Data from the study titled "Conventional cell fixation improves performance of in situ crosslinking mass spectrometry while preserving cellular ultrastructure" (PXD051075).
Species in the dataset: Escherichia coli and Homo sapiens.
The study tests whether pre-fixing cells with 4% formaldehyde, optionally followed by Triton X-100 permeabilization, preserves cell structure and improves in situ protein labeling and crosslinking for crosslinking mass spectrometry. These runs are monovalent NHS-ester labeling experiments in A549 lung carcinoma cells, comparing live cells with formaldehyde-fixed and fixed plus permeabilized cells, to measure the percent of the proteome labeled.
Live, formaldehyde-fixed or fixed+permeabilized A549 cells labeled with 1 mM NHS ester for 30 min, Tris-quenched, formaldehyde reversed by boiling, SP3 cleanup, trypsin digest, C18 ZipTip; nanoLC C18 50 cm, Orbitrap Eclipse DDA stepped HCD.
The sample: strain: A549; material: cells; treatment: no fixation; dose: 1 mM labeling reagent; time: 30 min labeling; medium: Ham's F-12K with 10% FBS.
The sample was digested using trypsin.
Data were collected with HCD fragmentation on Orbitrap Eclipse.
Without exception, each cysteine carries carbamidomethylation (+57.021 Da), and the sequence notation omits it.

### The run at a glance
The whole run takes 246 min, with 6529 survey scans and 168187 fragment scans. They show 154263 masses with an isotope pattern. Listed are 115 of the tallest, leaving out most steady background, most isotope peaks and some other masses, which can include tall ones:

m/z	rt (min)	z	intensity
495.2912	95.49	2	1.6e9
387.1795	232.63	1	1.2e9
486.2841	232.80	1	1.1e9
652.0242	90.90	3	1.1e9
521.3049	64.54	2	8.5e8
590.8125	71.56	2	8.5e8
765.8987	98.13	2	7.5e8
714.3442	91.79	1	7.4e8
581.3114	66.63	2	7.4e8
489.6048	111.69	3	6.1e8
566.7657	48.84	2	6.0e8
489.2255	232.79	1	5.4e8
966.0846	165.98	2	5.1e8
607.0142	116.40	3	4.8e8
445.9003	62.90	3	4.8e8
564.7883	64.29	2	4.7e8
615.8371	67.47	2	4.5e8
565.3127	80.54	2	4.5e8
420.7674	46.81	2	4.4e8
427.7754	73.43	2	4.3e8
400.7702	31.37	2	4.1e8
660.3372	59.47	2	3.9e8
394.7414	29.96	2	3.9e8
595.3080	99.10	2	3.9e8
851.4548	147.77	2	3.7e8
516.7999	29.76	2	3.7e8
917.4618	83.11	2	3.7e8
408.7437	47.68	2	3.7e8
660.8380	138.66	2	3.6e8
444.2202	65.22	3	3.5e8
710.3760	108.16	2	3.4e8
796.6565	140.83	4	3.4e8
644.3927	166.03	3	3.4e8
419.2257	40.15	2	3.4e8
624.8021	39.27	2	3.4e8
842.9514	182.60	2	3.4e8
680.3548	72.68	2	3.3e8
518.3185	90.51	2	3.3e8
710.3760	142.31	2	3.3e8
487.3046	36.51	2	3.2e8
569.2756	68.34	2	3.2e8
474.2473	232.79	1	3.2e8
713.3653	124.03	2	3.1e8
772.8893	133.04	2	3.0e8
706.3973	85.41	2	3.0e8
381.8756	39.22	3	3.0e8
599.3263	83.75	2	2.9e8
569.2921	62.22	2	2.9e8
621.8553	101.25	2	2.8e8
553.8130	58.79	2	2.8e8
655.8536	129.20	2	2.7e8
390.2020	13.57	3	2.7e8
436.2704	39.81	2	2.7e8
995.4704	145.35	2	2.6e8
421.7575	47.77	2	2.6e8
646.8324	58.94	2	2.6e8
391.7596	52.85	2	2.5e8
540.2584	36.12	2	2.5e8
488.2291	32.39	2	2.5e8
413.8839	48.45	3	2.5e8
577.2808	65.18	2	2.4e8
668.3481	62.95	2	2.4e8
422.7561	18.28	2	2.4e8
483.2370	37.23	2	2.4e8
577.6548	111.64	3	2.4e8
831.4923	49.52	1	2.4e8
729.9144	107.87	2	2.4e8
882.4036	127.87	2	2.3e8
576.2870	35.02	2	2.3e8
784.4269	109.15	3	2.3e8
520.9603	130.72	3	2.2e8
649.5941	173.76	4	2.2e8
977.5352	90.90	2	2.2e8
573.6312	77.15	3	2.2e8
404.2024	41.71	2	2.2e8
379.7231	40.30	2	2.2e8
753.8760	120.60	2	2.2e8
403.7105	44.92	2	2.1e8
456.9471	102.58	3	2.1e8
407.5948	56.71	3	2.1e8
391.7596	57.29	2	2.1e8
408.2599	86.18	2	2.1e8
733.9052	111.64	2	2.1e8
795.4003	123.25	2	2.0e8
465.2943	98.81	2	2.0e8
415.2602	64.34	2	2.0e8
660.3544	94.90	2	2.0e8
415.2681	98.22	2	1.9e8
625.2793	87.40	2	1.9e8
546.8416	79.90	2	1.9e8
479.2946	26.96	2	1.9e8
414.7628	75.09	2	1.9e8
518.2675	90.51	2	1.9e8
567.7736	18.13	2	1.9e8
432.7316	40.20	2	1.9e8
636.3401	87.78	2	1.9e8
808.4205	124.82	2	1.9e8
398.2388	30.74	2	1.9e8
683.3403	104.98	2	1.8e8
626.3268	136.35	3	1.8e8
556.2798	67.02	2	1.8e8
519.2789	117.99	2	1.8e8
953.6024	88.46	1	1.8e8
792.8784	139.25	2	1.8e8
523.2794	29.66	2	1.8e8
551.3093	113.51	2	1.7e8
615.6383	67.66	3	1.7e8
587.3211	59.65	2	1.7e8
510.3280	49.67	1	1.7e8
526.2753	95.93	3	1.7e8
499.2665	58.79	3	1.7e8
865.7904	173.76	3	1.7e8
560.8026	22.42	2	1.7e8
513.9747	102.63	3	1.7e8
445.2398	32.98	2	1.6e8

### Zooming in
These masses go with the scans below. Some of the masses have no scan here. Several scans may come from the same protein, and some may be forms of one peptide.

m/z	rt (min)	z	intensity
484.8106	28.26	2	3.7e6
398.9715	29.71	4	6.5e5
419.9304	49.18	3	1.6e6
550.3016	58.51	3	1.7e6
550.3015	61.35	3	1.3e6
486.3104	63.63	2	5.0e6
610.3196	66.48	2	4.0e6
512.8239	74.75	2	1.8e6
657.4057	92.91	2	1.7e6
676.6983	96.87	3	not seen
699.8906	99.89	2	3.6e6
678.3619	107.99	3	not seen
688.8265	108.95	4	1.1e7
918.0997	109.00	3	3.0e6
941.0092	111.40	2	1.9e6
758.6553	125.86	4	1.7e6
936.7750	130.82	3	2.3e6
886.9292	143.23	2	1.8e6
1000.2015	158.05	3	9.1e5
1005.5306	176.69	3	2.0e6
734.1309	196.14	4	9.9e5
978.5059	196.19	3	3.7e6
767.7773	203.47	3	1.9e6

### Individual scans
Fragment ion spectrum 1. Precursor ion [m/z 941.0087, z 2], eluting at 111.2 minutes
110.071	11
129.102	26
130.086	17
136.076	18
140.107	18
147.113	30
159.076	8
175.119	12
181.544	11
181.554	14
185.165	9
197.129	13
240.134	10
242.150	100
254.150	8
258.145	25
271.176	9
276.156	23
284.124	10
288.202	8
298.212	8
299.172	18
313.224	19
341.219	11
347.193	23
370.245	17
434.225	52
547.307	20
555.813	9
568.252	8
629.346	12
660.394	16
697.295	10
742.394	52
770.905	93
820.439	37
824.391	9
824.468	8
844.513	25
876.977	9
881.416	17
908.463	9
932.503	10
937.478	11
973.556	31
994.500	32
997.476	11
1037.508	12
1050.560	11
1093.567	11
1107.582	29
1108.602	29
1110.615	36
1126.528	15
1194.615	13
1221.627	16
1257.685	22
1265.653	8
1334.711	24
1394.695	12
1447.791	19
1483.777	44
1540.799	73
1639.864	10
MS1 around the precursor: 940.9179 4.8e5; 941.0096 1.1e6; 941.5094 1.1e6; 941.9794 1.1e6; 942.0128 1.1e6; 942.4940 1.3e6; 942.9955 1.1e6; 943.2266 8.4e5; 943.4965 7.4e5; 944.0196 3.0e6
Identified fragments: 242.150: b3, 770.905: y13(2+), 1540.799: y13, 434.225: y4, 742.394: y12(2+), 1483.777: y12, 820.439: y14(2+), 1110.615: y9, 973.556: y8, 147.113: y1, 129.102: y1-H2O, 258.145: y2-H2O, 844.513: y7, 1334.711: b12, 347.193: y3, 276.156: y2, 1257.685: y10, 547.307: y5, 313.224: a4, 1447.791: b13, 130.086: y1-NH3, 1221.627: b11, 660.394: y6, 1037.508: b10, 629.346: y10(2+), 110.071: Imm-H, 341.219: b4, 284.124: int GPE, 932.503: precursor-NH3(2+), 1639.864: y14, 908.463: b9, 824.391: int PEFHEK[+56.0262], 555.813: y9(2+), 876.977: y15(2+), 254.150: int VGP, 159.076: int SA, 298.212: int K[+56.0262]L
Match: AGLVGPEFHEK[+56.0262]LLSAEK 90%
Source protein: Plectin (PLEC, Q15149)

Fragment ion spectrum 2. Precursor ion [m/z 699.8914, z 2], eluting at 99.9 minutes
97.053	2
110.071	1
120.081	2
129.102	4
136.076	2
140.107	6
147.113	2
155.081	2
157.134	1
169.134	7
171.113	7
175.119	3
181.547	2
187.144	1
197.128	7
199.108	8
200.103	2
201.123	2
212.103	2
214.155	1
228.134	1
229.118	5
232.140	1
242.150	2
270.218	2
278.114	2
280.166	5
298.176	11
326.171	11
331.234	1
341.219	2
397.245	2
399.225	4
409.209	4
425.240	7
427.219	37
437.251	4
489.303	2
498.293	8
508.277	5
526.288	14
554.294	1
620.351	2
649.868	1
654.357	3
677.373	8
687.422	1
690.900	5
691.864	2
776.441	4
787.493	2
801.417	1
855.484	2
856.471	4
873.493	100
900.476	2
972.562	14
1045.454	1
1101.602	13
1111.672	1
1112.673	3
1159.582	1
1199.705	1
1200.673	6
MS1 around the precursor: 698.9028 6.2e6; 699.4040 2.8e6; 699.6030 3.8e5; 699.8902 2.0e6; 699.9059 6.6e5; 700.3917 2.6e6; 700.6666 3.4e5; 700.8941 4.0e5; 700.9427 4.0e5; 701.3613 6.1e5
Identified fragments: 873.493: y8, 427.219: b4, 526.288: b5, 972.562: y9, 1101.602: y10, 298.176: b3, 326.171: int PVE, 498.293: a5, 199.108: b2, 677.373: y6, 171.113: a2, 197.128: int PV, 425.240: int PVEV, 169.134: int PV-CO, 1200.673: y11, 508.277: b5-H2O, 229.118: int VE, 280.166: b3-H2O, 409.209: b4-H2O, 399.225: a4, 437.251: y8(2+), 776.441: y7, 856.471: y8-NH3, 175.119: y1, 242.150: int K[+56.0262]G, 120.081: Imm-F, 201.123: int VE-CO, 620.351: y5, 232.140: y2, 214.155: int K[+56.0262]G-CO
Match: TPVEVPVGGFK[+56.0262]GR 90%
Source protein: Plectin (PLEC, Q15149)

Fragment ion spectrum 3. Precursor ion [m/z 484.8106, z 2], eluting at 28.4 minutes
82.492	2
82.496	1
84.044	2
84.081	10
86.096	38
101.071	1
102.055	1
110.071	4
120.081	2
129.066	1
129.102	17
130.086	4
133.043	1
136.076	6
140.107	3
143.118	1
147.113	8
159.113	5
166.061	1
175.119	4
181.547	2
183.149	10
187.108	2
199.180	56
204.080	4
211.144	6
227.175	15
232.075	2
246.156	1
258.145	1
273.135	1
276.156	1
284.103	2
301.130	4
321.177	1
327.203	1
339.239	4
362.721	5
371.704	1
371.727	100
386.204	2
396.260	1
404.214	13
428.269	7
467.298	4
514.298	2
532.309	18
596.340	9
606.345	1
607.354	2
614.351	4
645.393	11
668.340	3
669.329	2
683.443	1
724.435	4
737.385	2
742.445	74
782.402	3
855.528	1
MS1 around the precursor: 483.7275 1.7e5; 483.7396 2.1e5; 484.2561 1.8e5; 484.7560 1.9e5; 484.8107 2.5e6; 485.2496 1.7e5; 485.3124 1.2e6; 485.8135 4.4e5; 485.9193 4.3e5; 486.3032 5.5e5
Identified fragments: 371.727: y7(2+), 742.445: y7, 199.180: a2, 86.096: Imm-L/I, 532.309: y5, 129.102: y1-H2O, 227.175: b2, 404.214: y4, 645.393: y6, 84.081: Imm-K-NH3, 183.149: int LP-CO, 596.340: int PLKGAE, 147.113: y1, 428.269: y8(2+), 211.144: int LP, 362.721: y7-H2O(2+), 339.239: int PLK, 130.086: y1-NH3, 467.298: int PLKGA, 724.435: y7-H2O, 84.044: Imm-E-H2O, 386.204: y4-H2O, 514.298: y5-H2O, 101.071: int GA-CO, 855.528: y8, 102.055: Imm-E, 396.260: int PLKG, 258.145: y2-H2O, 276.156: y2, 129.066: int GA
Match: LLPLKGAEK 99%
Source protein: Plectin (PLEC, Q15149)

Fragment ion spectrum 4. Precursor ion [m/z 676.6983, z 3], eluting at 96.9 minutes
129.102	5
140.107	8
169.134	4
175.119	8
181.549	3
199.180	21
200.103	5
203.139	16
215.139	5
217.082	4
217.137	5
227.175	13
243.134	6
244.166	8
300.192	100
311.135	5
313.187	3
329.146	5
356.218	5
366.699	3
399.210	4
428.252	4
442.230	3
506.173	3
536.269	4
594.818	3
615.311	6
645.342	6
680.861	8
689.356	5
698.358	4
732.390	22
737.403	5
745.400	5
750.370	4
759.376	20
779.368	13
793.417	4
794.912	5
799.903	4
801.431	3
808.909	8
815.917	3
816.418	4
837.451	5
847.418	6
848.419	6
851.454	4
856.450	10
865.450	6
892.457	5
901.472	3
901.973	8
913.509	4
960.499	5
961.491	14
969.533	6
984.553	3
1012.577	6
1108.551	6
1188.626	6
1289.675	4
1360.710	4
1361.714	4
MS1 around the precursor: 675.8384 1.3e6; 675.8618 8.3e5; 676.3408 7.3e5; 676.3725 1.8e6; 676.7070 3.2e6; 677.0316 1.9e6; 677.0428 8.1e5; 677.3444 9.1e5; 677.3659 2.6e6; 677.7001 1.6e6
Identified fragments: -
Match: unassigned

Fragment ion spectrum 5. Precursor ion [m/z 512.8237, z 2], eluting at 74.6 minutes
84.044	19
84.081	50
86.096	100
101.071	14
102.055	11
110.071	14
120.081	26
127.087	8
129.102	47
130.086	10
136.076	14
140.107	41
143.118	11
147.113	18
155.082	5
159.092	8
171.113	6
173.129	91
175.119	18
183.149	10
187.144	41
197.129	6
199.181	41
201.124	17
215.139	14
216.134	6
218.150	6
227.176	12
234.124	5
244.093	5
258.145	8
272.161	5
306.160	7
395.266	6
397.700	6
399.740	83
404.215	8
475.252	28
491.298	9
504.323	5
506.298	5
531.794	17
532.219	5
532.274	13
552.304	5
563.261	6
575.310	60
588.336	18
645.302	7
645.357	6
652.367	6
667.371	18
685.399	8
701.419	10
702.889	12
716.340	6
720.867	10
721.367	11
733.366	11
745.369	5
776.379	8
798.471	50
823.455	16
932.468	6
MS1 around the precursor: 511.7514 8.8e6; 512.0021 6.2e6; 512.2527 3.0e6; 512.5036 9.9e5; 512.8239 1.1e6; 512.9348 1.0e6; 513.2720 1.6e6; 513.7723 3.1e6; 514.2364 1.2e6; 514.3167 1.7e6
Relative to scan 3, the neutral mass is about 56.03 Da heavier. The peaks in common include scan 3's b2, y1 and y4. Shifted by that mass, divided by the ion's charge: that scan's y5 to 588.336, y6 to 701.419, y7 to 798.471, y7(2+) to 399.740.
Identified fragments: 86.096: Imm-L/I, 399.740: y7(2+), 798.471: y7, 84.081: Imm-K-NH3, 129.102: y1-H2O, 199.181: a2, 84.044: Imm-E-H2O, 147.113: y1, 588.336: y5, 227.176: b2, 102.055: Imm-E, 130.086: y1-NH3, 701.419: y6, 404.215: y4, 258.145: y2-H2O, 395.266: int PLK[+56.0262], 652.367: int PLK[+56.0262]GAE
Match: LLPLK[+56.0262]GAEK 90%
Source protein: Plectin (PLEC, Q15149)

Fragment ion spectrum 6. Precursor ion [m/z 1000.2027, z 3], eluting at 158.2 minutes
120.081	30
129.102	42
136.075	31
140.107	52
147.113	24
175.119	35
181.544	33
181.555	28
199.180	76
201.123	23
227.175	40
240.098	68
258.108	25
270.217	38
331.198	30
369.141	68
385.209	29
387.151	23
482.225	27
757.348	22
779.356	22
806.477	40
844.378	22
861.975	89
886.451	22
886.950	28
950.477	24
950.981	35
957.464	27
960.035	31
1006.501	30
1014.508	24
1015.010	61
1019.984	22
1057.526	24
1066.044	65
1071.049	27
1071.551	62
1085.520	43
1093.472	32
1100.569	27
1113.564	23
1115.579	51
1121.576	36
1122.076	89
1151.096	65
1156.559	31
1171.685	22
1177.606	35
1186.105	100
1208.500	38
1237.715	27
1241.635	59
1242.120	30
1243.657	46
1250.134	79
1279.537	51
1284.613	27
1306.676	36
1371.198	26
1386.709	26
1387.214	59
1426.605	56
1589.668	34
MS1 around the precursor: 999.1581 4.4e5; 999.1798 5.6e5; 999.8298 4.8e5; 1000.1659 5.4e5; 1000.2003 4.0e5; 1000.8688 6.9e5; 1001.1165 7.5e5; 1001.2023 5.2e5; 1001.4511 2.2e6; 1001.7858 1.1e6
Identified fragments: 199.180: a2, 1151.096: y21(2+), 1066.044: y19(2+), 1387.214: y25(2+) isotope, 1115.579: y20(2+), 129.102: y1-H2O, 806.477: y7, 227.175: b2, 136.075: Imm-Y, 120.081: Imm-F, 1386.709: y25(2+), 147.113: y1, 1057.526: y19-NH3(2+)
Match: LLSAEK[+56.0262]AVTGYRDPYTGQSVSLFQALK 40%
Source protein: Plectin (PLEC, Q15149), if the peptide is right

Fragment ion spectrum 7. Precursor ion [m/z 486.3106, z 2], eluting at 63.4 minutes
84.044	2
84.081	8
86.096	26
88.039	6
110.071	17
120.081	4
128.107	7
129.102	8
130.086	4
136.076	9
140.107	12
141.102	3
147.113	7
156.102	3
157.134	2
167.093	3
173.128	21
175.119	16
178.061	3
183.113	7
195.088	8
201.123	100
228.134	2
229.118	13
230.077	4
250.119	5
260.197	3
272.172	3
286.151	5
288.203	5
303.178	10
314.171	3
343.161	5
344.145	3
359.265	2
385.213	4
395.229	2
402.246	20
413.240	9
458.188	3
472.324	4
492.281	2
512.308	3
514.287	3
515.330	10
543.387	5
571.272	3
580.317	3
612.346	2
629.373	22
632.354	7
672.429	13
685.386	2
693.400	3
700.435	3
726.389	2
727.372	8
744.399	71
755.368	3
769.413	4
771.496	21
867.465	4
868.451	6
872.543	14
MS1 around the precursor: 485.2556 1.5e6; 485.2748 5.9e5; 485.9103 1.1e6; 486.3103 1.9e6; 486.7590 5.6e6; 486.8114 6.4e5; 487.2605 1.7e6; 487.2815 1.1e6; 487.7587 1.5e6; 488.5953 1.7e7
Identified fragments: 201.123: b2, 86.096: Imm-L/I, 173.128: a2, 771.496: y6, 872.543: y7, 672.429: y5, 413.240: int VEK[+56.0262], 129.102: y1-H2O, 84.081: Imm-K-NH3, 183.113: b2-H2O, 147.113: y1, 543.387: y4, 130.086: y1-NH3, 512.308: int VEK[+56.0262]V, 260.197: y2, 514.287: int TVEK[+56.0262], 84.044: Imm-E-H2O, 395.229: int VEK[+56.0262]-H2O, 359.265: y3
Match: VTVEK[+56.0262]VIK 90%
Source protein: Plectin (PLEC, Q15149)

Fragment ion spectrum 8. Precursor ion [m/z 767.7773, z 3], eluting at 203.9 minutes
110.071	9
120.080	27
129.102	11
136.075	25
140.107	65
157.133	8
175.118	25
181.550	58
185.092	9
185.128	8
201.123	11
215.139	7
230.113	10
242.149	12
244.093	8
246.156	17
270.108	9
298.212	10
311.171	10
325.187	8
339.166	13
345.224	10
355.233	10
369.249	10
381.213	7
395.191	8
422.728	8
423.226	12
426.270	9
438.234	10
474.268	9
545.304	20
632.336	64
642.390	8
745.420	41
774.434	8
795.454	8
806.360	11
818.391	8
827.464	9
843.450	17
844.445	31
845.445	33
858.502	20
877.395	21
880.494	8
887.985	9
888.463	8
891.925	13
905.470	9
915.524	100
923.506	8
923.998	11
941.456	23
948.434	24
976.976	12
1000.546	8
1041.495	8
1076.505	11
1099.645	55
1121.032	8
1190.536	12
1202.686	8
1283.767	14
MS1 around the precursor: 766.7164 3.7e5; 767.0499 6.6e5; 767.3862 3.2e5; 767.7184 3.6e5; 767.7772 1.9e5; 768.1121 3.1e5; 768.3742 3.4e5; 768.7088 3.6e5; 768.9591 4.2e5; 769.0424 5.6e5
Identified fragments: 915.524: y9, 632.336: y6, 1099.645: y10, 745.420: y7, 175.118: y1, 136.075: Imm-Y, 858.502: y8, 545.304: y5, 246.156: y2, 1283.767: y11, 242.149: int K[+56.0262]G, 201.123: int LS, 355.233: int K[+56.0262]GL, 369.249: int K[+56.0262]K[+56.0262], 345.224: y3, 230.113: b2, 298.212: int LK[+56.0262], 905.470: b8, 474.268: y4, 426.270: int K[+56.0262]K[+56.0262]G, 325.187: b3-H2O, 157.133: int AL-CO, 185.128: int AL, 642.390: y11(2+), 1202.686: b10, 1000.546: b9-H2O, 215.139: int TL
Match: QTLSIYQALK[+56.0262]K[+56.0262]GLLSAEVAR 90%
Source protein: Plectin (PLEC, Q15149)

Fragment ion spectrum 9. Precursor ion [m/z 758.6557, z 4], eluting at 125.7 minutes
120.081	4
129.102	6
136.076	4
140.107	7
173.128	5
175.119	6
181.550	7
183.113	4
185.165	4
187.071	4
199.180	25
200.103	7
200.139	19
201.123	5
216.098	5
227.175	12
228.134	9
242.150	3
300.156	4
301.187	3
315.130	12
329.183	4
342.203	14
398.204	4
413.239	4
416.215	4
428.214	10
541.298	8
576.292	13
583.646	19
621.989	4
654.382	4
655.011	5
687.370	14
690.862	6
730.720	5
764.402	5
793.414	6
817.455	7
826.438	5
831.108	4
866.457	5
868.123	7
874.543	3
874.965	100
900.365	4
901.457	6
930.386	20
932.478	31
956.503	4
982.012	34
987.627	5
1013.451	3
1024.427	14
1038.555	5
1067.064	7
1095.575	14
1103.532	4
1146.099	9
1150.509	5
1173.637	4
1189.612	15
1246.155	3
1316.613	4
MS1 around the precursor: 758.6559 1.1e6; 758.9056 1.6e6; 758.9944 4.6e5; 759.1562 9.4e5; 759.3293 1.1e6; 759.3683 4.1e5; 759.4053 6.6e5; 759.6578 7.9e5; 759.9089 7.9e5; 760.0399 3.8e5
Identified fragments: 874.965: y15(2+), 982.012: y17(2+), 932.478: y16(2+), 199.180: a2, 583.646: y15(3+), 1189.612: y22(2+), 342.203: b3, 1095.575: y20(2+), 576.292: y5, 227.175: b2, 315.130: int DAQ, 428.214: int LDAQ, 228.134: int GGI, 1146.099: y21(2+), 541.298: b5, 1067.064: y19(2+), 200.103: int AQ, 793.414: y22(3+), 901.457: y8, 690.862: y12(2+), 175.119: y1, 201.123: int LS, 1038.555: y18(2+), 173.128: int LS-CO, 216.098: int TGG, 655.011: y17(3+), 764.402: y21(3+), 866.457: y15-NH3(2+), 730.720: y20(3+), 956.503: b10, 621.989: y16(3+), 831.108: y23(3+), 183.113: int LS-H2O, 654.382: b6, 187.071: int DA, 329.183: int QLS, 300.156: int LDA, 413.239: b4, 242.150: int QL, 1246.155: y23(2+)
Match: LLDAQLSTGGIVDPSK[+56.0262]SHRVPLDVACAR 90%
Source protein: Plectin (PLEC, Q15149)

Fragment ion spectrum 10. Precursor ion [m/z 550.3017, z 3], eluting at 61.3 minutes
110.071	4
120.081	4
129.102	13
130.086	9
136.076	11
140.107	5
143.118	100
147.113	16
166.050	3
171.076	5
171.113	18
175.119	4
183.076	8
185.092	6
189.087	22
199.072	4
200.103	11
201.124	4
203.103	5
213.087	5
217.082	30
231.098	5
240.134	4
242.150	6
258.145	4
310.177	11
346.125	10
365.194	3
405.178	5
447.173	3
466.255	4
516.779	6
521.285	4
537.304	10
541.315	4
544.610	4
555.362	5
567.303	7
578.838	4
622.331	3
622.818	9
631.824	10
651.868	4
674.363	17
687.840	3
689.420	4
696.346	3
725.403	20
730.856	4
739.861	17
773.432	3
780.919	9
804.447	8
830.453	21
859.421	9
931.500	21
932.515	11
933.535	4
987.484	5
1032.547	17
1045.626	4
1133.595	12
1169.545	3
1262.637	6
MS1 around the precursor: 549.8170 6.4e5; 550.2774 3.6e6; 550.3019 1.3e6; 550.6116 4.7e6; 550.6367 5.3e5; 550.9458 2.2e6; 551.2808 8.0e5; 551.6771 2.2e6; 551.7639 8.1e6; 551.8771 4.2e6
Identified fragments: 725.403: y12(2+), 147.113: y1, 129.102: y1-H2O, 200.103: b2, 130.086: y1-NH3, 780.919: y13-NH3(2+), 804.447: y7, 183.076: b2-NH3, 120.081: Imm-F, 651.868: y11(2+), 689.420: y6, 578.838: y10-NH3(2+), 1045.626: y9
Match: AQFEQLKDGK[+56.0262]TTVK 40%
Source protein: Plectin (PLEC, Q15149), if the peptide is right

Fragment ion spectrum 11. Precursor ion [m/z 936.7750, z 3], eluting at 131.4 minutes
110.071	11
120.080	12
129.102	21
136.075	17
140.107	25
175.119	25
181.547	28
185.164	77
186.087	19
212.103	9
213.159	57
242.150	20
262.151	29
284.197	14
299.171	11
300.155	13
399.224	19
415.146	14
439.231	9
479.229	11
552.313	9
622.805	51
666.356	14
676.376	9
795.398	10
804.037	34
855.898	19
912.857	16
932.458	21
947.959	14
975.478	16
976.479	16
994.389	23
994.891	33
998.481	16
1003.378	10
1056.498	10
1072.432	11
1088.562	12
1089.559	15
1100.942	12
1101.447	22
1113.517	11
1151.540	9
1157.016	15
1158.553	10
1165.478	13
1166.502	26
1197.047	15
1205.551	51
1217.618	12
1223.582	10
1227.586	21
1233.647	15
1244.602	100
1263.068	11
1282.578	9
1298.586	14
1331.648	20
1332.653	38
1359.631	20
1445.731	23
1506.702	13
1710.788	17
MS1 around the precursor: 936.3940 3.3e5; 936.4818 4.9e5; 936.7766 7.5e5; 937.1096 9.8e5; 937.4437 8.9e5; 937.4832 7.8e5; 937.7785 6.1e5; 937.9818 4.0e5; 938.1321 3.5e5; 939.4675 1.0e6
Identified fragments: 1244.602: y10, 185.164: a2, 213.159: b2, 1205.551: y20(2+), 622.805: y10(2+), 175.119: y1, 932.458: y7, 1227.586: y10-NH3, 242.150: int K[+56.0262]G, 1359.631: y11, 855.898: y14(2+), 399.224: b4, 136.075: Imm-Y, 1710.788: y14, 998.481: y16(2+), 1157.016: y19(2+), 1197.047: y20-NH3(2+), 415.146: int DPSD, 284.197: b3, 1298.586: y22(2+), 947.959: y15(2+), 666.356: y5, 300.155: int LAD, 1506.702: y12, 120.080: Imm-F, 1263.068: y21(2+), 1113.517: y18(2+), 110.071: Imm-H, 795.398: y6, 552.313: y4, 439.231: y3, 212.103: int PN
Match: VLADPSDDTK[+56.0262]GFFDPNTHENLTYR 90%
Source protein: Plectin (PLEC, Q15149)

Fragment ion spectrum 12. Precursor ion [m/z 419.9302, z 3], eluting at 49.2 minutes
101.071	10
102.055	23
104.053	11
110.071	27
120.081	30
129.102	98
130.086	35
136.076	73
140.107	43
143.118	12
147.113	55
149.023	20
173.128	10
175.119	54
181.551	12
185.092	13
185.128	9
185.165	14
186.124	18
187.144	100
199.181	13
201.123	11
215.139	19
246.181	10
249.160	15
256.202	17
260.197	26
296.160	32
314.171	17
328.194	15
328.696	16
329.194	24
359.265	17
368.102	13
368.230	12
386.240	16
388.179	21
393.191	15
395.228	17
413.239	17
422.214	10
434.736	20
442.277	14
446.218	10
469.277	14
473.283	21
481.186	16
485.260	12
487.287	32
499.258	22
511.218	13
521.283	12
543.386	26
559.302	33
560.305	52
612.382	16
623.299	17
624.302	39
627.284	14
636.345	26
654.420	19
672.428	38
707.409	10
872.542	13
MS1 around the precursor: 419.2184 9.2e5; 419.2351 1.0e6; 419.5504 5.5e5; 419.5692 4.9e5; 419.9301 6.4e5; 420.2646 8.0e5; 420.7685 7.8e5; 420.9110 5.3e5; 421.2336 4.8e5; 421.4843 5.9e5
Relative to scan 7, the neutral mass is about 286.16 Da heavier. Recurring here: scan 7's y1, y2, y3, y4, y5 and y7. Shifted by that mass: that scan's b2 to 487.287 (b5 here).
Identified fragments: 129.102: y1-H2O, 147.113: y1, 672.428: y5, 130.086: y1-NH3, 487.287: b5, 260.197: y2, 543.386: y4, 102.055: Imm-E, 654.420: y5-H2O, 413.239: int VEK[+56.0262], 395.228: int VEK[+56.0262]-H2O, 359.265: y3, 386.240: b4, 469.277: b5-H2O, 872.542: y7, 368.230: b4-H2O
Match: TGKVTVEK[+56.0262]VIK 90%
Source protein: Plectin (PLEC, Q15149)

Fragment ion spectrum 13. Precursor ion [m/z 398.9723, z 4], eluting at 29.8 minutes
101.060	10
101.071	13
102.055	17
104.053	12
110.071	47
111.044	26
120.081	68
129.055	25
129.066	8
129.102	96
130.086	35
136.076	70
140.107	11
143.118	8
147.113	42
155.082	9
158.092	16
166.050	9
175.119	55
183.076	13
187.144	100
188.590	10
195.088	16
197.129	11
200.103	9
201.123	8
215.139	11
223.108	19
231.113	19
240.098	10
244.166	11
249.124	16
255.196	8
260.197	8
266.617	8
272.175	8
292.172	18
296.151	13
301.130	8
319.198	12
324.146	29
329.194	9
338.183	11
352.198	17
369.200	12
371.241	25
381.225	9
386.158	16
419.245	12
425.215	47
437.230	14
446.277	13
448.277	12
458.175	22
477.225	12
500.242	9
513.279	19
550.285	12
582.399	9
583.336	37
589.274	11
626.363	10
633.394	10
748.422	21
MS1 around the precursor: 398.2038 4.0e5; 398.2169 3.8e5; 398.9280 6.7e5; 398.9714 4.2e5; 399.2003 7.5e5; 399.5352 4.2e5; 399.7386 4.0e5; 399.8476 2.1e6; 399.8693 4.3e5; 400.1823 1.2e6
Identified fragments: 129.102: y1-H2O, 120.081: Imm-F, 147.113: y1, 130.086: y1-NH3, 748.422: y7, 102.055: Imm-E, 183.076: b2-NH3, 101.071: Imm-Q, 448.277: y4, 633.394: y6, 200.103: b2
Match: AQFEQLKDGKTTVK 90%
Source protein: Plectin (PLEC, Q15149)

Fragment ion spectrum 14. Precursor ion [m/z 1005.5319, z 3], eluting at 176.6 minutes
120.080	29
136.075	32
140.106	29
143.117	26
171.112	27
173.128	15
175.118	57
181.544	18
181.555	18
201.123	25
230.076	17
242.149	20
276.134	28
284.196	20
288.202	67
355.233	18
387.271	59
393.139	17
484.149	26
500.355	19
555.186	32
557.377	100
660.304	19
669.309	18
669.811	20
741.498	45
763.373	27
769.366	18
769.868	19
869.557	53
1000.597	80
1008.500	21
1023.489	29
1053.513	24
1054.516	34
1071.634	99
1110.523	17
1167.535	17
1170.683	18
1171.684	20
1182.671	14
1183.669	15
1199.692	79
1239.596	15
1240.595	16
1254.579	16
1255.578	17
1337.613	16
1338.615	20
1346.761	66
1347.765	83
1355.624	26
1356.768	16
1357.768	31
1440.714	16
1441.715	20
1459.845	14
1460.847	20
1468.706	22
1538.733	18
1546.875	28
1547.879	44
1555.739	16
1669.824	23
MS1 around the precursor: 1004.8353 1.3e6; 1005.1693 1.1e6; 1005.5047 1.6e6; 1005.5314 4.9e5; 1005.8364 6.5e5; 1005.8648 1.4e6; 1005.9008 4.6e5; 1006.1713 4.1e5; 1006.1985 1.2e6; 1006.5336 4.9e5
Identified fragments: 557.377: y5, 1071.634: y9, 1347.765: y11 isotope, 1000.597: y8, 1199.692: y10, 288.202: y2, 1346.761: y11, 387.271: y3, 175.118: y1, 869.557: y7, 741.498: y6, 1547.879: y13 isotope, 136.075: Imm-Y, 1023.489: b9, 120.080: Imm-F, 1546.875: y13, 276.134: int FQ, 763.373: b7, 171.112: b2, 143.117: a2, 1355.624: b13, 201.123: int VT, 1468.706: b14, 242.149: int K[+56.0262]G, 1441.715: a14 isotope, 1460.847: y12 isotope, 1338.615: b13-H2O isotope, 669.811: b13-H2O(2+) isotope, 500.355: y4, 769.868: b15-H2O(2+) isotope, 355.233: int K[+56.0262]GL, 769.366: b15-H2O(2+), 669.309: b13-H2O(2+), 1110.523: b10, 1167.535: b11, 1255.578: b12 isotope, 1440.714: a14, 1337.613: b13-H2O, 1254.579: b12, 1555.739: b15, 1183.669: y10-NH3 isotope, 173.128: int VT-CO, 1459.845: y12, 1182.671: y10-NH3
Match: AVTGYRDPYSGSTISLFQAMQK[+56.0262]GLVLR 90%
Source protein: Plectin (PLEC, Q15149)

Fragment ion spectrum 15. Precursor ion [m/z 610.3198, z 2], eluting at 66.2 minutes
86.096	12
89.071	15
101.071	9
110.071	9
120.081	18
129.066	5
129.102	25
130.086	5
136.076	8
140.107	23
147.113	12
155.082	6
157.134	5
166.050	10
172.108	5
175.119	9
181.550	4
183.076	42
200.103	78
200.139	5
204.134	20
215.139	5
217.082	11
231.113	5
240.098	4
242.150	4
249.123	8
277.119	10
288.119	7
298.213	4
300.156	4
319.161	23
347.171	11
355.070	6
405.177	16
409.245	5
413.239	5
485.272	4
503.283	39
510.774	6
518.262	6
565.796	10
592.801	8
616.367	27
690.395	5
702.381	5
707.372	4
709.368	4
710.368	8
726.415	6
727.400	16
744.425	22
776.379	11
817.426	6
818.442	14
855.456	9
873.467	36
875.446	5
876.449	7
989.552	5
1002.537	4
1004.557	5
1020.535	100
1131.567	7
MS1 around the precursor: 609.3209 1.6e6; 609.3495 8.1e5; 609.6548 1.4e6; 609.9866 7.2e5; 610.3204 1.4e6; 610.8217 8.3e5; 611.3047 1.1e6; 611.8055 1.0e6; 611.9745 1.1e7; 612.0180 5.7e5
Identified fragments: 1020.535: y8, 200.103: b2, 183.076: b2-NH3, 503.283: y4, 873.467: y7, 616.367: y5, 129.102: y1-H2O, 319.161: y3, 744.425: y6, 204.134: y2, 120.081: Imm-F, 405.177: int QFE, 727.400: y6-NH3, 86.096: Imm-L/I, 147.113: y1, 347.171: b3, 277.119: int FE, 565.796: y9-H2O(2+), 855.456: y7-H2O, 101.071: Imm-Q, 249.123: int FE-CO, 1131.567: y9-NH3, 510.774: y8(2+), 726.415: y6-H2O, 518.262: int FEQL, 172.108: a2, 130.086: y1-NH3, 413.239: int LK[+56.0262]D, 485.272: y4-H2O, 300.156: int K[+56.0262]D, 298.213: int LK[+56.0262], 242.150: int QL
Match: AQFEQLK[+56.0262]DGK 90%
Source protein: Plectin (PLEC, Q15149)

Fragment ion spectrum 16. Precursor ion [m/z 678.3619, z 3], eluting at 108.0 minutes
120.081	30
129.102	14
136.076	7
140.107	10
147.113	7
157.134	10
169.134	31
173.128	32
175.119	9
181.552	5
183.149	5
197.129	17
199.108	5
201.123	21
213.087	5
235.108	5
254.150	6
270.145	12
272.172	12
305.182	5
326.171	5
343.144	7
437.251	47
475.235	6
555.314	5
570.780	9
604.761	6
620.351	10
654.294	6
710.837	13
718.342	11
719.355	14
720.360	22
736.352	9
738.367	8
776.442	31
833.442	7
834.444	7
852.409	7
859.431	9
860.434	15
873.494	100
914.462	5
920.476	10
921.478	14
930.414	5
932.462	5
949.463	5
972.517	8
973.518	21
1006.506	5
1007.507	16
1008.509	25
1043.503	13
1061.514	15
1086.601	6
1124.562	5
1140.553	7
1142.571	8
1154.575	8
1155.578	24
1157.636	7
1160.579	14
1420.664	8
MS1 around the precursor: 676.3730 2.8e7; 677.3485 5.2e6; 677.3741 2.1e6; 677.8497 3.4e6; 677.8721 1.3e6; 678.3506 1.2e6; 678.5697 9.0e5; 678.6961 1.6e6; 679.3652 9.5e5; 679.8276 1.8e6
Identified fragments: 873.494: y8, 437.251: y8(2+), 776.442: y7, 120.081: Imm-F, 1061.514: b9, 1160.579: b10, 921.478: b17-NH3(2+), 1043.503: b9-H2O, 718.342: b6-H2O, 620.351: y5, 175.119: y1, 736.352: b6, 1142.571: b10-H2O, 254.150: int PVG, 326.171: int PVE, 914.462: b8-H2O, 213.087: b2-H2O
Match: ETFEKTPVEVPVGGFK[+56.0262]GR 40%
Source protein: Plectin (PLEC, Q15149), if the peptide is right

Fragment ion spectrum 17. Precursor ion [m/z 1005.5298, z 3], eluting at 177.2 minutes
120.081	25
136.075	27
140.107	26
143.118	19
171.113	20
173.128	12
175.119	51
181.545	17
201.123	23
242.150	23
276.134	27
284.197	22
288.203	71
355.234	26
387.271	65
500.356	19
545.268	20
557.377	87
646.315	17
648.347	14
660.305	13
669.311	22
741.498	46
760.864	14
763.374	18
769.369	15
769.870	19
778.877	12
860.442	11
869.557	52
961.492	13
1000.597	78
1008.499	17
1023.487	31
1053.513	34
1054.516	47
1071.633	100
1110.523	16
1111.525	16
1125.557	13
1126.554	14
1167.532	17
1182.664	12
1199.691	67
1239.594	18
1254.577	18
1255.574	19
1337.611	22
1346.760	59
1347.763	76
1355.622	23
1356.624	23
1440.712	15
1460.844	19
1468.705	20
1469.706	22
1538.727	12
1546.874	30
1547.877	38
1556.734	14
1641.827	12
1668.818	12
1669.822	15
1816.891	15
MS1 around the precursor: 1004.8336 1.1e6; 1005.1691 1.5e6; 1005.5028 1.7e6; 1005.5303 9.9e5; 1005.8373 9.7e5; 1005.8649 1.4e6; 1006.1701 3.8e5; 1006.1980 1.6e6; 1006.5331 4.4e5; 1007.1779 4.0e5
The same precursor as scan 14. The peaks in common include scan 14's y5, y6, y7, y8, y9, y10, y11 and y13.
Identified fragments: 1071.633: y9, 557.377: y5, 1000.597: y8, 1347.763: y11 isotope, 288.203: y2, 1199.691: y10, 387.271: y3, 1346.760: y11, 869.557: y7, 175.119: y1, 741.498: y6, 1547.877: y13 isotope, 1023.487: b9, 1546.874: y13, 276.134: int FQ, 136.075: Imm-Y, 355.234: int K[+56.0262]GL, 120.081: Imm-F, 1356.624: b13 isotope, 242.150: int K[+56.0262]G, 1355.622: b13, 201.123: int VT, 1469.706: b14 isotope, 669.311: b13-H2O(2+), 1337.611: b13-H2O, 1468.705: b14, 171.113: b2, 500.356: y4, 1255.574: b12 isotope, 143.118: a2, 769.870: b15-H2O(2+) isotope, 1254.577: b12, 763.374: b7, 1167.532: b11, 1111.525: b10 isotope, 1110.523: b10, 1440.712: a14, 1669.822: b16 isotope, 769.369: b15-H2O(2+), 648.347: b6, 1668.818: b16, 173.128: int VT-CO, 1182.664: y10-NH3
Match: AVTGYRDPYSGSTISLFQAMQK[+56.0262]GLVLR 90%
Source protein: Plectin (PLEC, Q15149)

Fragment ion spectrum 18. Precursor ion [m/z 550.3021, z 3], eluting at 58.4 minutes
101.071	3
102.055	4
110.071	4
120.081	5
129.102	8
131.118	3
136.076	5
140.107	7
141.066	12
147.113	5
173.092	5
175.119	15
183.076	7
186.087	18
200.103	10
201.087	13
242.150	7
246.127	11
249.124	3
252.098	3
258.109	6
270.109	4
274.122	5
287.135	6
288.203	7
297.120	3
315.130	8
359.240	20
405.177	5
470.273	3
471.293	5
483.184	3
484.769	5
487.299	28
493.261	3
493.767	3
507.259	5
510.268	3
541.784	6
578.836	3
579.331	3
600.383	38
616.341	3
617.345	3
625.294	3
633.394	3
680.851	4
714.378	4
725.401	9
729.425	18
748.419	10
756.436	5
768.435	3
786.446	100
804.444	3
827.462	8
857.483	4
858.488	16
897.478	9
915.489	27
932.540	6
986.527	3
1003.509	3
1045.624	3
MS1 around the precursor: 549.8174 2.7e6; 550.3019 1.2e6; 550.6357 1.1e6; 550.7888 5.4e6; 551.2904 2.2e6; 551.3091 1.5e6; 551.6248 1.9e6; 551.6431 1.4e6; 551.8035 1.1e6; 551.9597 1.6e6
Identified fragments: 200.103: b2, 748.419: y7, 725.401: y12(2+), 129.102: y1-H2O, 183.076: b2-NH3, 932.540: y8, 147.113: y1, 120.081: Imm-F, 102.055: Imm-E, 578.836: y10-NH3(2+), 1045.624: y9, 101.071: Imm-Q, 633.394: y6
Match: AQFEQLK[+56.0262]DGKTTVK 35%
Source protein: Plectin (PLEC, Q15149), if the peptide is right

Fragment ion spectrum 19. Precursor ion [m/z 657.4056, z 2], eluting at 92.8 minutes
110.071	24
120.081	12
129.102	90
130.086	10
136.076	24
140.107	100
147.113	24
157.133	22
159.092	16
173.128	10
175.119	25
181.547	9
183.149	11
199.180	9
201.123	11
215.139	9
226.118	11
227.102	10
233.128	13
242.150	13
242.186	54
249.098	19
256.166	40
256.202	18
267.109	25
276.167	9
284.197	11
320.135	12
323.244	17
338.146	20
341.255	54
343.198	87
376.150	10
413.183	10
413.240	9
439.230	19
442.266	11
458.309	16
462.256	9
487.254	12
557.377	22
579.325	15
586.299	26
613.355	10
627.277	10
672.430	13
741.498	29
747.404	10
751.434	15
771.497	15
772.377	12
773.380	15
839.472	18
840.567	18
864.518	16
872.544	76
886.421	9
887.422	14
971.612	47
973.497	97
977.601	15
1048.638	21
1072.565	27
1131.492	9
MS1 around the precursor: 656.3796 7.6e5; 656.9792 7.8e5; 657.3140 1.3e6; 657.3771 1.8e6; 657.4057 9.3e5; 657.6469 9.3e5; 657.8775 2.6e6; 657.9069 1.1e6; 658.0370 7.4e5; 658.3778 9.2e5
Compared with scan 12, the neutral mass is about 56.03 Da heavier. Recurring here: that scan's y1, y5 and y7. Shifted by that mass: scan 12's b4 to 442.266.
Identified fragments: 129.102: y1-H2O, 343.198: b3, 872.544: y7, 242.186: y2-H2O, 341.255: y3-H2O, 971.612: y8, 147.113: y1, 771.497: y6, 672.430: y5, 442.266: b4, 130.086: y1-NH3
Match: TGK[+56.0262]VTVEK[+56.0262]VIK 90%
Source protein: Plectin (PLEC, Q15149)

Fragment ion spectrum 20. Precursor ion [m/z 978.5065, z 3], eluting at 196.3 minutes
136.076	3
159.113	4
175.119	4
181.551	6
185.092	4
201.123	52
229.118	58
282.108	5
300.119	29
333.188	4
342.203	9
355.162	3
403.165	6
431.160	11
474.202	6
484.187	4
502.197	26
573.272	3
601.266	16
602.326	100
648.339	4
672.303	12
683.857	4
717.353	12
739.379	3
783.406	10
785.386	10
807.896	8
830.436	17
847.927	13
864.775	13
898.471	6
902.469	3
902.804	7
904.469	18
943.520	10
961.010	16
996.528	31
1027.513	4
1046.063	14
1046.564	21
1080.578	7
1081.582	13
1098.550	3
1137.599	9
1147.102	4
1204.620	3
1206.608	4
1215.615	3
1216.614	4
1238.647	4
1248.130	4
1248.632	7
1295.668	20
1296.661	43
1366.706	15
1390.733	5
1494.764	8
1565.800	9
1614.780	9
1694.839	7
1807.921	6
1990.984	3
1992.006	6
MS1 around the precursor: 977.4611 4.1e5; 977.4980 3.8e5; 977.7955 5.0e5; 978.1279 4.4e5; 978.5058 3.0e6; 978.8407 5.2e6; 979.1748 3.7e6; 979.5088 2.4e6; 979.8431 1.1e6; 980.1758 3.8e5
Identified fragments: 602.326: y6, 229.118: b2, 201.123: a2, 1296.661: y26(2+), 996.528: y20(2+), 300.119: int PSD, 502.197: int PSDMA, 1046.564: y21(2+) isotope, 1295.668: y13, 904.469: y18(2+), 830.436: y8, 601.266: int PSDMAV, 961.010: y19(2+), 1366.706: y14, 1046.063: y21(2+), 847.927: y17(2+), 1081.582: y22(2+), 864.775: y26(3+), 717.353: y7, 431.160: int PSDM, 783.406: y16(2+), 943.520: y9, 1137.599: y11, 342.203: b3, 1565.800: y16, 1494.764: y15, 1694.839: y17, 1248.632: y25(2+) isotope, 902.804: y27(3+) isotope, 1080.578: y10, 1807.921: y18, 282.108: int PSD-H2O, 1238.647: y12, 185.092: int PS, 1147.102: y23(2+), 1248.130: y25(2+), 175.119: y1, 333.188: y3, 1206.608: b24-NH3(2+), 648.339: y13(2+), 683.857: y14(2+), 1204.620: y24(2+), 902.469: y27(3+), 1990.984: b20, 739.379: y15-NH3(2+)
Match: DLLPSDMAVALLEAQAGTGHIIDPATSAR 99%
Source protein: Plectin (PLEC, Q15149)

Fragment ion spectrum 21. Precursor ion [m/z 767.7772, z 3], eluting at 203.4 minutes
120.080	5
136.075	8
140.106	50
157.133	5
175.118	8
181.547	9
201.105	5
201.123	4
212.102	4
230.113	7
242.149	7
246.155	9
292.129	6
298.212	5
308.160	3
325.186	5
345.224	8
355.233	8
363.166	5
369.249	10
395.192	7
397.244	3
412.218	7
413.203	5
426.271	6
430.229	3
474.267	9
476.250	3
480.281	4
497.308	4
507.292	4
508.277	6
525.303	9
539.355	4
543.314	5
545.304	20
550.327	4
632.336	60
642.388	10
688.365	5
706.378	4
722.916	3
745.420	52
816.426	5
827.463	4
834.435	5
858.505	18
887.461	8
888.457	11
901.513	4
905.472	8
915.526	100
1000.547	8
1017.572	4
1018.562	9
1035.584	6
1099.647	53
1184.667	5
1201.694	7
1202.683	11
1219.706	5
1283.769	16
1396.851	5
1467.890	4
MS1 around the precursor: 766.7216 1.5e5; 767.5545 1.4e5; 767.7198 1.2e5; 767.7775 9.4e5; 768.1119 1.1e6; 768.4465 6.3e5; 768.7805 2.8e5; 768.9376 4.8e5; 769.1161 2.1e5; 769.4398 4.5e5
The same precursor as scan 8. The peaks in common include that scan's y5, y6, y7, y8, y9, y10, y11 and y11(2+).
Identified fragments: 915.526: y9, 632.336: y6, 1099.647: y10, 745.420: y7, 545.304: y5, 858.505: y8, 1283.769: y11, 1202.683: b10, 369.249: int K[+56.0262]K[+56.0262], 642.388: y11(2+), 525.303: b5-H2O, 474.267: y4, 1018.562: b9, 246.155: y2, 887.461: b8-H2O, 355.233: int K[+56.0262]GL, 1000.547: b9-H2O, 345.224: y3, 136.075: Imm-Y, 175.118: y1, 905.472: b8, 230.113: b2, 242.149: int K[+56.0262]G, 412.218: b4-H2O, 292.129: int YQ, 426.271: int K[+56.0262]K[+56.0262]G, 834.435: b7, 688.365: b6-H2O, 413.203: b4-NH3, 1184.667: b10-H2O, 1396.851: y12, 543.314: b5, 363.166: int YQA, 816.426: b7-H2O, 298.212: int LK[+56.0262], 325.186: b3-H2O, 550.327: y10(2+), 539.355: int LK[+56.0262]K[+56.0262]G, 212.102: b2-H2O, 706.378: b6, 1467.890: y13, 497.308: int QALK[+56.0262], 201.123: int LS, 430.229: b4, 308.160: y6-NH3(2+), 476.250: int IYQA
Match: QTLSIYQALK[+56.0262]K[+56.0262]GLLSAEVAR 90%
Source protein: Plectin (PLEC, Q15149)

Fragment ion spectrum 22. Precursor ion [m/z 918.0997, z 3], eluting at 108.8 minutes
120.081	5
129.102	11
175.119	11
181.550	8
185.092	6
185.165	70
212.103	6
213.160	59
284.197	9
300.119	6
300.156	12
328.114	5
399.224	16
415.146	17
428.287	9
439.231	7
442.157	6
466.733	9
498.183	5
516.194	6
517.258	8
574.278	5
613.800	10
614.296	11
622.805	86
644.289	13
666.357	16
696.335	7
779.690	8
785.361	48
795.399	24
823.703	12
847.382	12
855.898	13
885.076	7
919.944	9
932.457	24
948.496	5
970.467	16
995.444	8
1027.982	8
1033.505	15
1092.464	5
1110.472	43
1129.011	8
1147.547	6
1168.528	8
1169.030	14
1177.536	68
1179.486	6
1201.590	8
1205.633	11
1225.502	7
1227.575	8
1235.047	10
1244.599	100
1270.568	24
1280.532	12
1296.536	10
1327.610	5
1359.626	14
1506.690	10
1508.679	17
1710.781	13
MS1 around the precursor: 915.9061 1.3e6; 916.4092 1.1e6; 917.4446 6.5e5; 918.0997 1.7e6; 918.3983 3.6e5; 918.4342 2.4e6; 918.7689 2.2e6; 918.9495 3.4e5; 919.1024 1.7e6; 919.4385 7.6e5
Relative to scan 11, this peptide measures about 56.03 Da lighter. The peaks in common include that scan's y6, y7, y10, y10(2+), y11, y12, y14 and y14(2+). Shifted by that mass, divided by the ion's charge: that scan's y15(2+) to 919.944, y16(2+) to 970.467, y19(2+) to 1129.011, y20(2+) to 1177.536, y21(2+) to 1235.047.
Identified fragments: 1244.599: y10, 622.805: y10(2+), 185.165: a2, 1177.536: y20(2+), 213.160: b2, 795.399: y6, 1270.568: y22(2+), 932.457: y7, 415.146: int DPSD, 1508.679: b14, 399.224: b4, 666.357: y5, 970.467: y16(2+), 1033.505: y8, 1169.030: y20-NH3(2+), 1359.626: y11, 1710.781: y14, 644.289: int PSDDTK, 855.898: y14(2+), 300.156: int LAD, 847.382: y14-NH3(2+), 823.703: y21(3+), 614.296: y10-NH3(2+), 175.119: y1, 1235.047: y21(2+), 1506.690: y12, 613.800: y10-H2O(2+), 284.197: b3, 466.733: y7(2+), 919.944: y15(2+), 1027.982: y17(2+), 1129.011: y19(2+), 1227.575: y10-NH3, 1168.528: y20-H2O(2+), 517.258: y8(2+), 885.076: y23(3+), 439.231: y3, 300.119: int DPS, 185.092: int PS, 212.103: int PN, 516.194: int PSDDT, 1147.547: y9, 574.278: y9(2+), 120.081: Imm-F
Match: VLADPSDDTKGFFDPNTHENLTYR 99%
Source protein: Plectin (PLEC, Q15149)

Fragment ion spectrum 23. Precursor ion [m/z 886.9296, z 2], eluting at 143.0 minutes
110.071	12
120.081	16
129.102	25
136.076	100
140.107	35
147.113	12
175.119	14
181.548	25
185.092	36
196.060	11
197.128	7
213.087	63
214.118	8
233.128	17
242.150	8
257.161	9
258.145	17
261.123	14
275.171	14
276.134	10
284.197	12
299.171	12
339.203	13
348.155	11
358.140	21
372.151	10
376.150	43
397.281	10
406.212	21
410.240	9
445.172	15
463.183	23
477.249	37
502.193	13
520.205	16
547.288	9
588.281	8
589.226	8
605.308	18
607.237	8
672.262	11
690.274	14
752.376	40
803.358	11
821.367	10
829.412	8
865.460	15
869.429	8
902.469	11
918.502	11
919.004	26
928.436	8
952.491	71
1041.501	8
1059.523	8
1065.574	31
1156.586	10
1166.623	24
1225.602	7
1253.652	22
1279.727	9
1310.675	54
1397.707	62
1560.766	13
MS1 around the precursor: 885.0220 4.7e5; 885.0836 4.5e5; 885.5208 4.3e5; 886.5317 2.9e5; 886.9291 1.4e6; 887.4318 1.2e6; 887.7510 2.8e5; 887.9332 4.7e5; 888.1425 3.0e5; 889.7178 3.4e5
Identified fragments: 136.076: Imm-Y, 952.491: y8, 213.087: b2, 1397.707: y13, 1310.675: y12, 376.150: b3, 752.376: y6, 477.249: y4, 185.092: a2, 1065.574: y9, 129.102: y1-H2O, 1166.623: y10, 463.183: b4, 1253.652: y11, 406.212: y3, 358.140: b3-H2O, 605.308: y5, 233.128: int PY-CO, 258.145: y2-NH3, 520.205: b5, 120.081: Imm-F, 865.460: y7, 445.172: b4-H2O, 690.274: b7-H2O, 261.123: int PY, 275.171: y2, 502.193: b5-H2O, 1560.766: y14, 147.113: y1, 348.155: a3, 803.358: b8-H2O, 276.134: int FQ, 821.367: b8, 257.161: y2-H2O, 607.237: b6, 589.226: b6-H2O, 588.281: y5-NH3, 829.412: y15(2+)
Match: DPYSGSTISLFQAMQK 99%
Source protein: Plectin (PLEC, Q15149)

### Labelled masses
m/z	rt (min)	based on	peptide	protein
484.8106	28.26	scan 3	LLPLKGAEK	PLEC
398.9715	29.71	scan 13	AQFEQLKDGKTTVK	PLEC
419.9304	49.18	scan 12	TGKVTVEK[+56.0262]VIK	PLEC
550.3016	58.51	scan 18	AQFEQLK[+56.0262]DGKTTVK (only a guess)	PLEC, if the peptide is right
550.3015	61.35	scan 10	AQFEQLKDGK[+56.0262]TTVK (only a guess)	PLEC, if the peptide is right
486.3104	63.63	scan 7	VTVEK[+56.0262]VIK	PLEC
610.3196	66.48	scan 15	AQFEQLK[+56.0262]DGK	PLEC
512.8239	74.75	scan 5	LLPLK[+56.0262]GAEK	PLEC
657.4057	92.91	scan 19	TGK[+56.0262]VTVEK[+56.0262]VIK	PLEC
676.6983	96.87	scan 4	unknown	-
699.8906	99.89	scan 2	TPVEVPVGGFK[+56.0262]GR	PLEC
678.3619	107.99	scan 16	ETFEKTPVEVPVGGFK[+56.0262]GR (only a guess)	PLEC, if the peptide is right
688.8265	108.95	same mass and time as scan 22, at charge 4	VLADPSDDTKGFFDPNTHENLTYR	PLEC
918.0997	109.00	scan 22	VLADPSDDTKGFFDPNTHENLTYR	PLEC
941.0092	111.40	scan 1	AGLVGPEFHEK[+56.0262]LLSAEK	PLEC
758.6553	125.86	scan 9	LLDAQLSTGGIVDPSK[+56.0262]SHRVPLDVACAR	PLEC
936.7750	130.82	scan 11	VLADPSDDTK[+56.0262]GFFDPNTHENLTYR	PLEC
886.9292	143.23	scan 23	DPYSGSTISLFQAMQK	PLEC
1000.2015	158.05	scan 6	LLSAEK[+56.0262]AVTGYRDPYTGQSVSLFQALK (only a guess)	PLEC, if the peptide is right
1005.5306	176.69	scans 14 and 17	AVTGYRDPYSGSTISLFQAMQK[+56.0262]GLVLR	PLEC
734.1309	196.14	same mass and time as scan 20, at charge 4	DLLPSDMAVALLEAQAGTGHIIDPATSAR	PLEC
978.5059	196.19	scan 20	DLLPSDMAVALLEAQAGTGHIIDPATSAR	PLEC
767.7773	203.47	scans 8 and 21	QTLSIYQALK[+56.0262]K[+56.0262]GLLSAEVAR	PLEC

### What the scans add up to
- Scans 1, 2, 3, 5, 7, 8, 9, 11, 12, 13, 14, 15, 17, 19, 20, 21, 22 and 23: 13 peptides of Plectin (PLEC, Q15149). These scans cover residues 3184-3212, 3221-3237, 3270-3297, 3374-3386, 3413-3423, 3463-3476, 3569-3595, 3638-3661, 3677-3685 and 3839-3858 of its 4684 residues. Scans 6, 10, 16 and 18 may belong here too.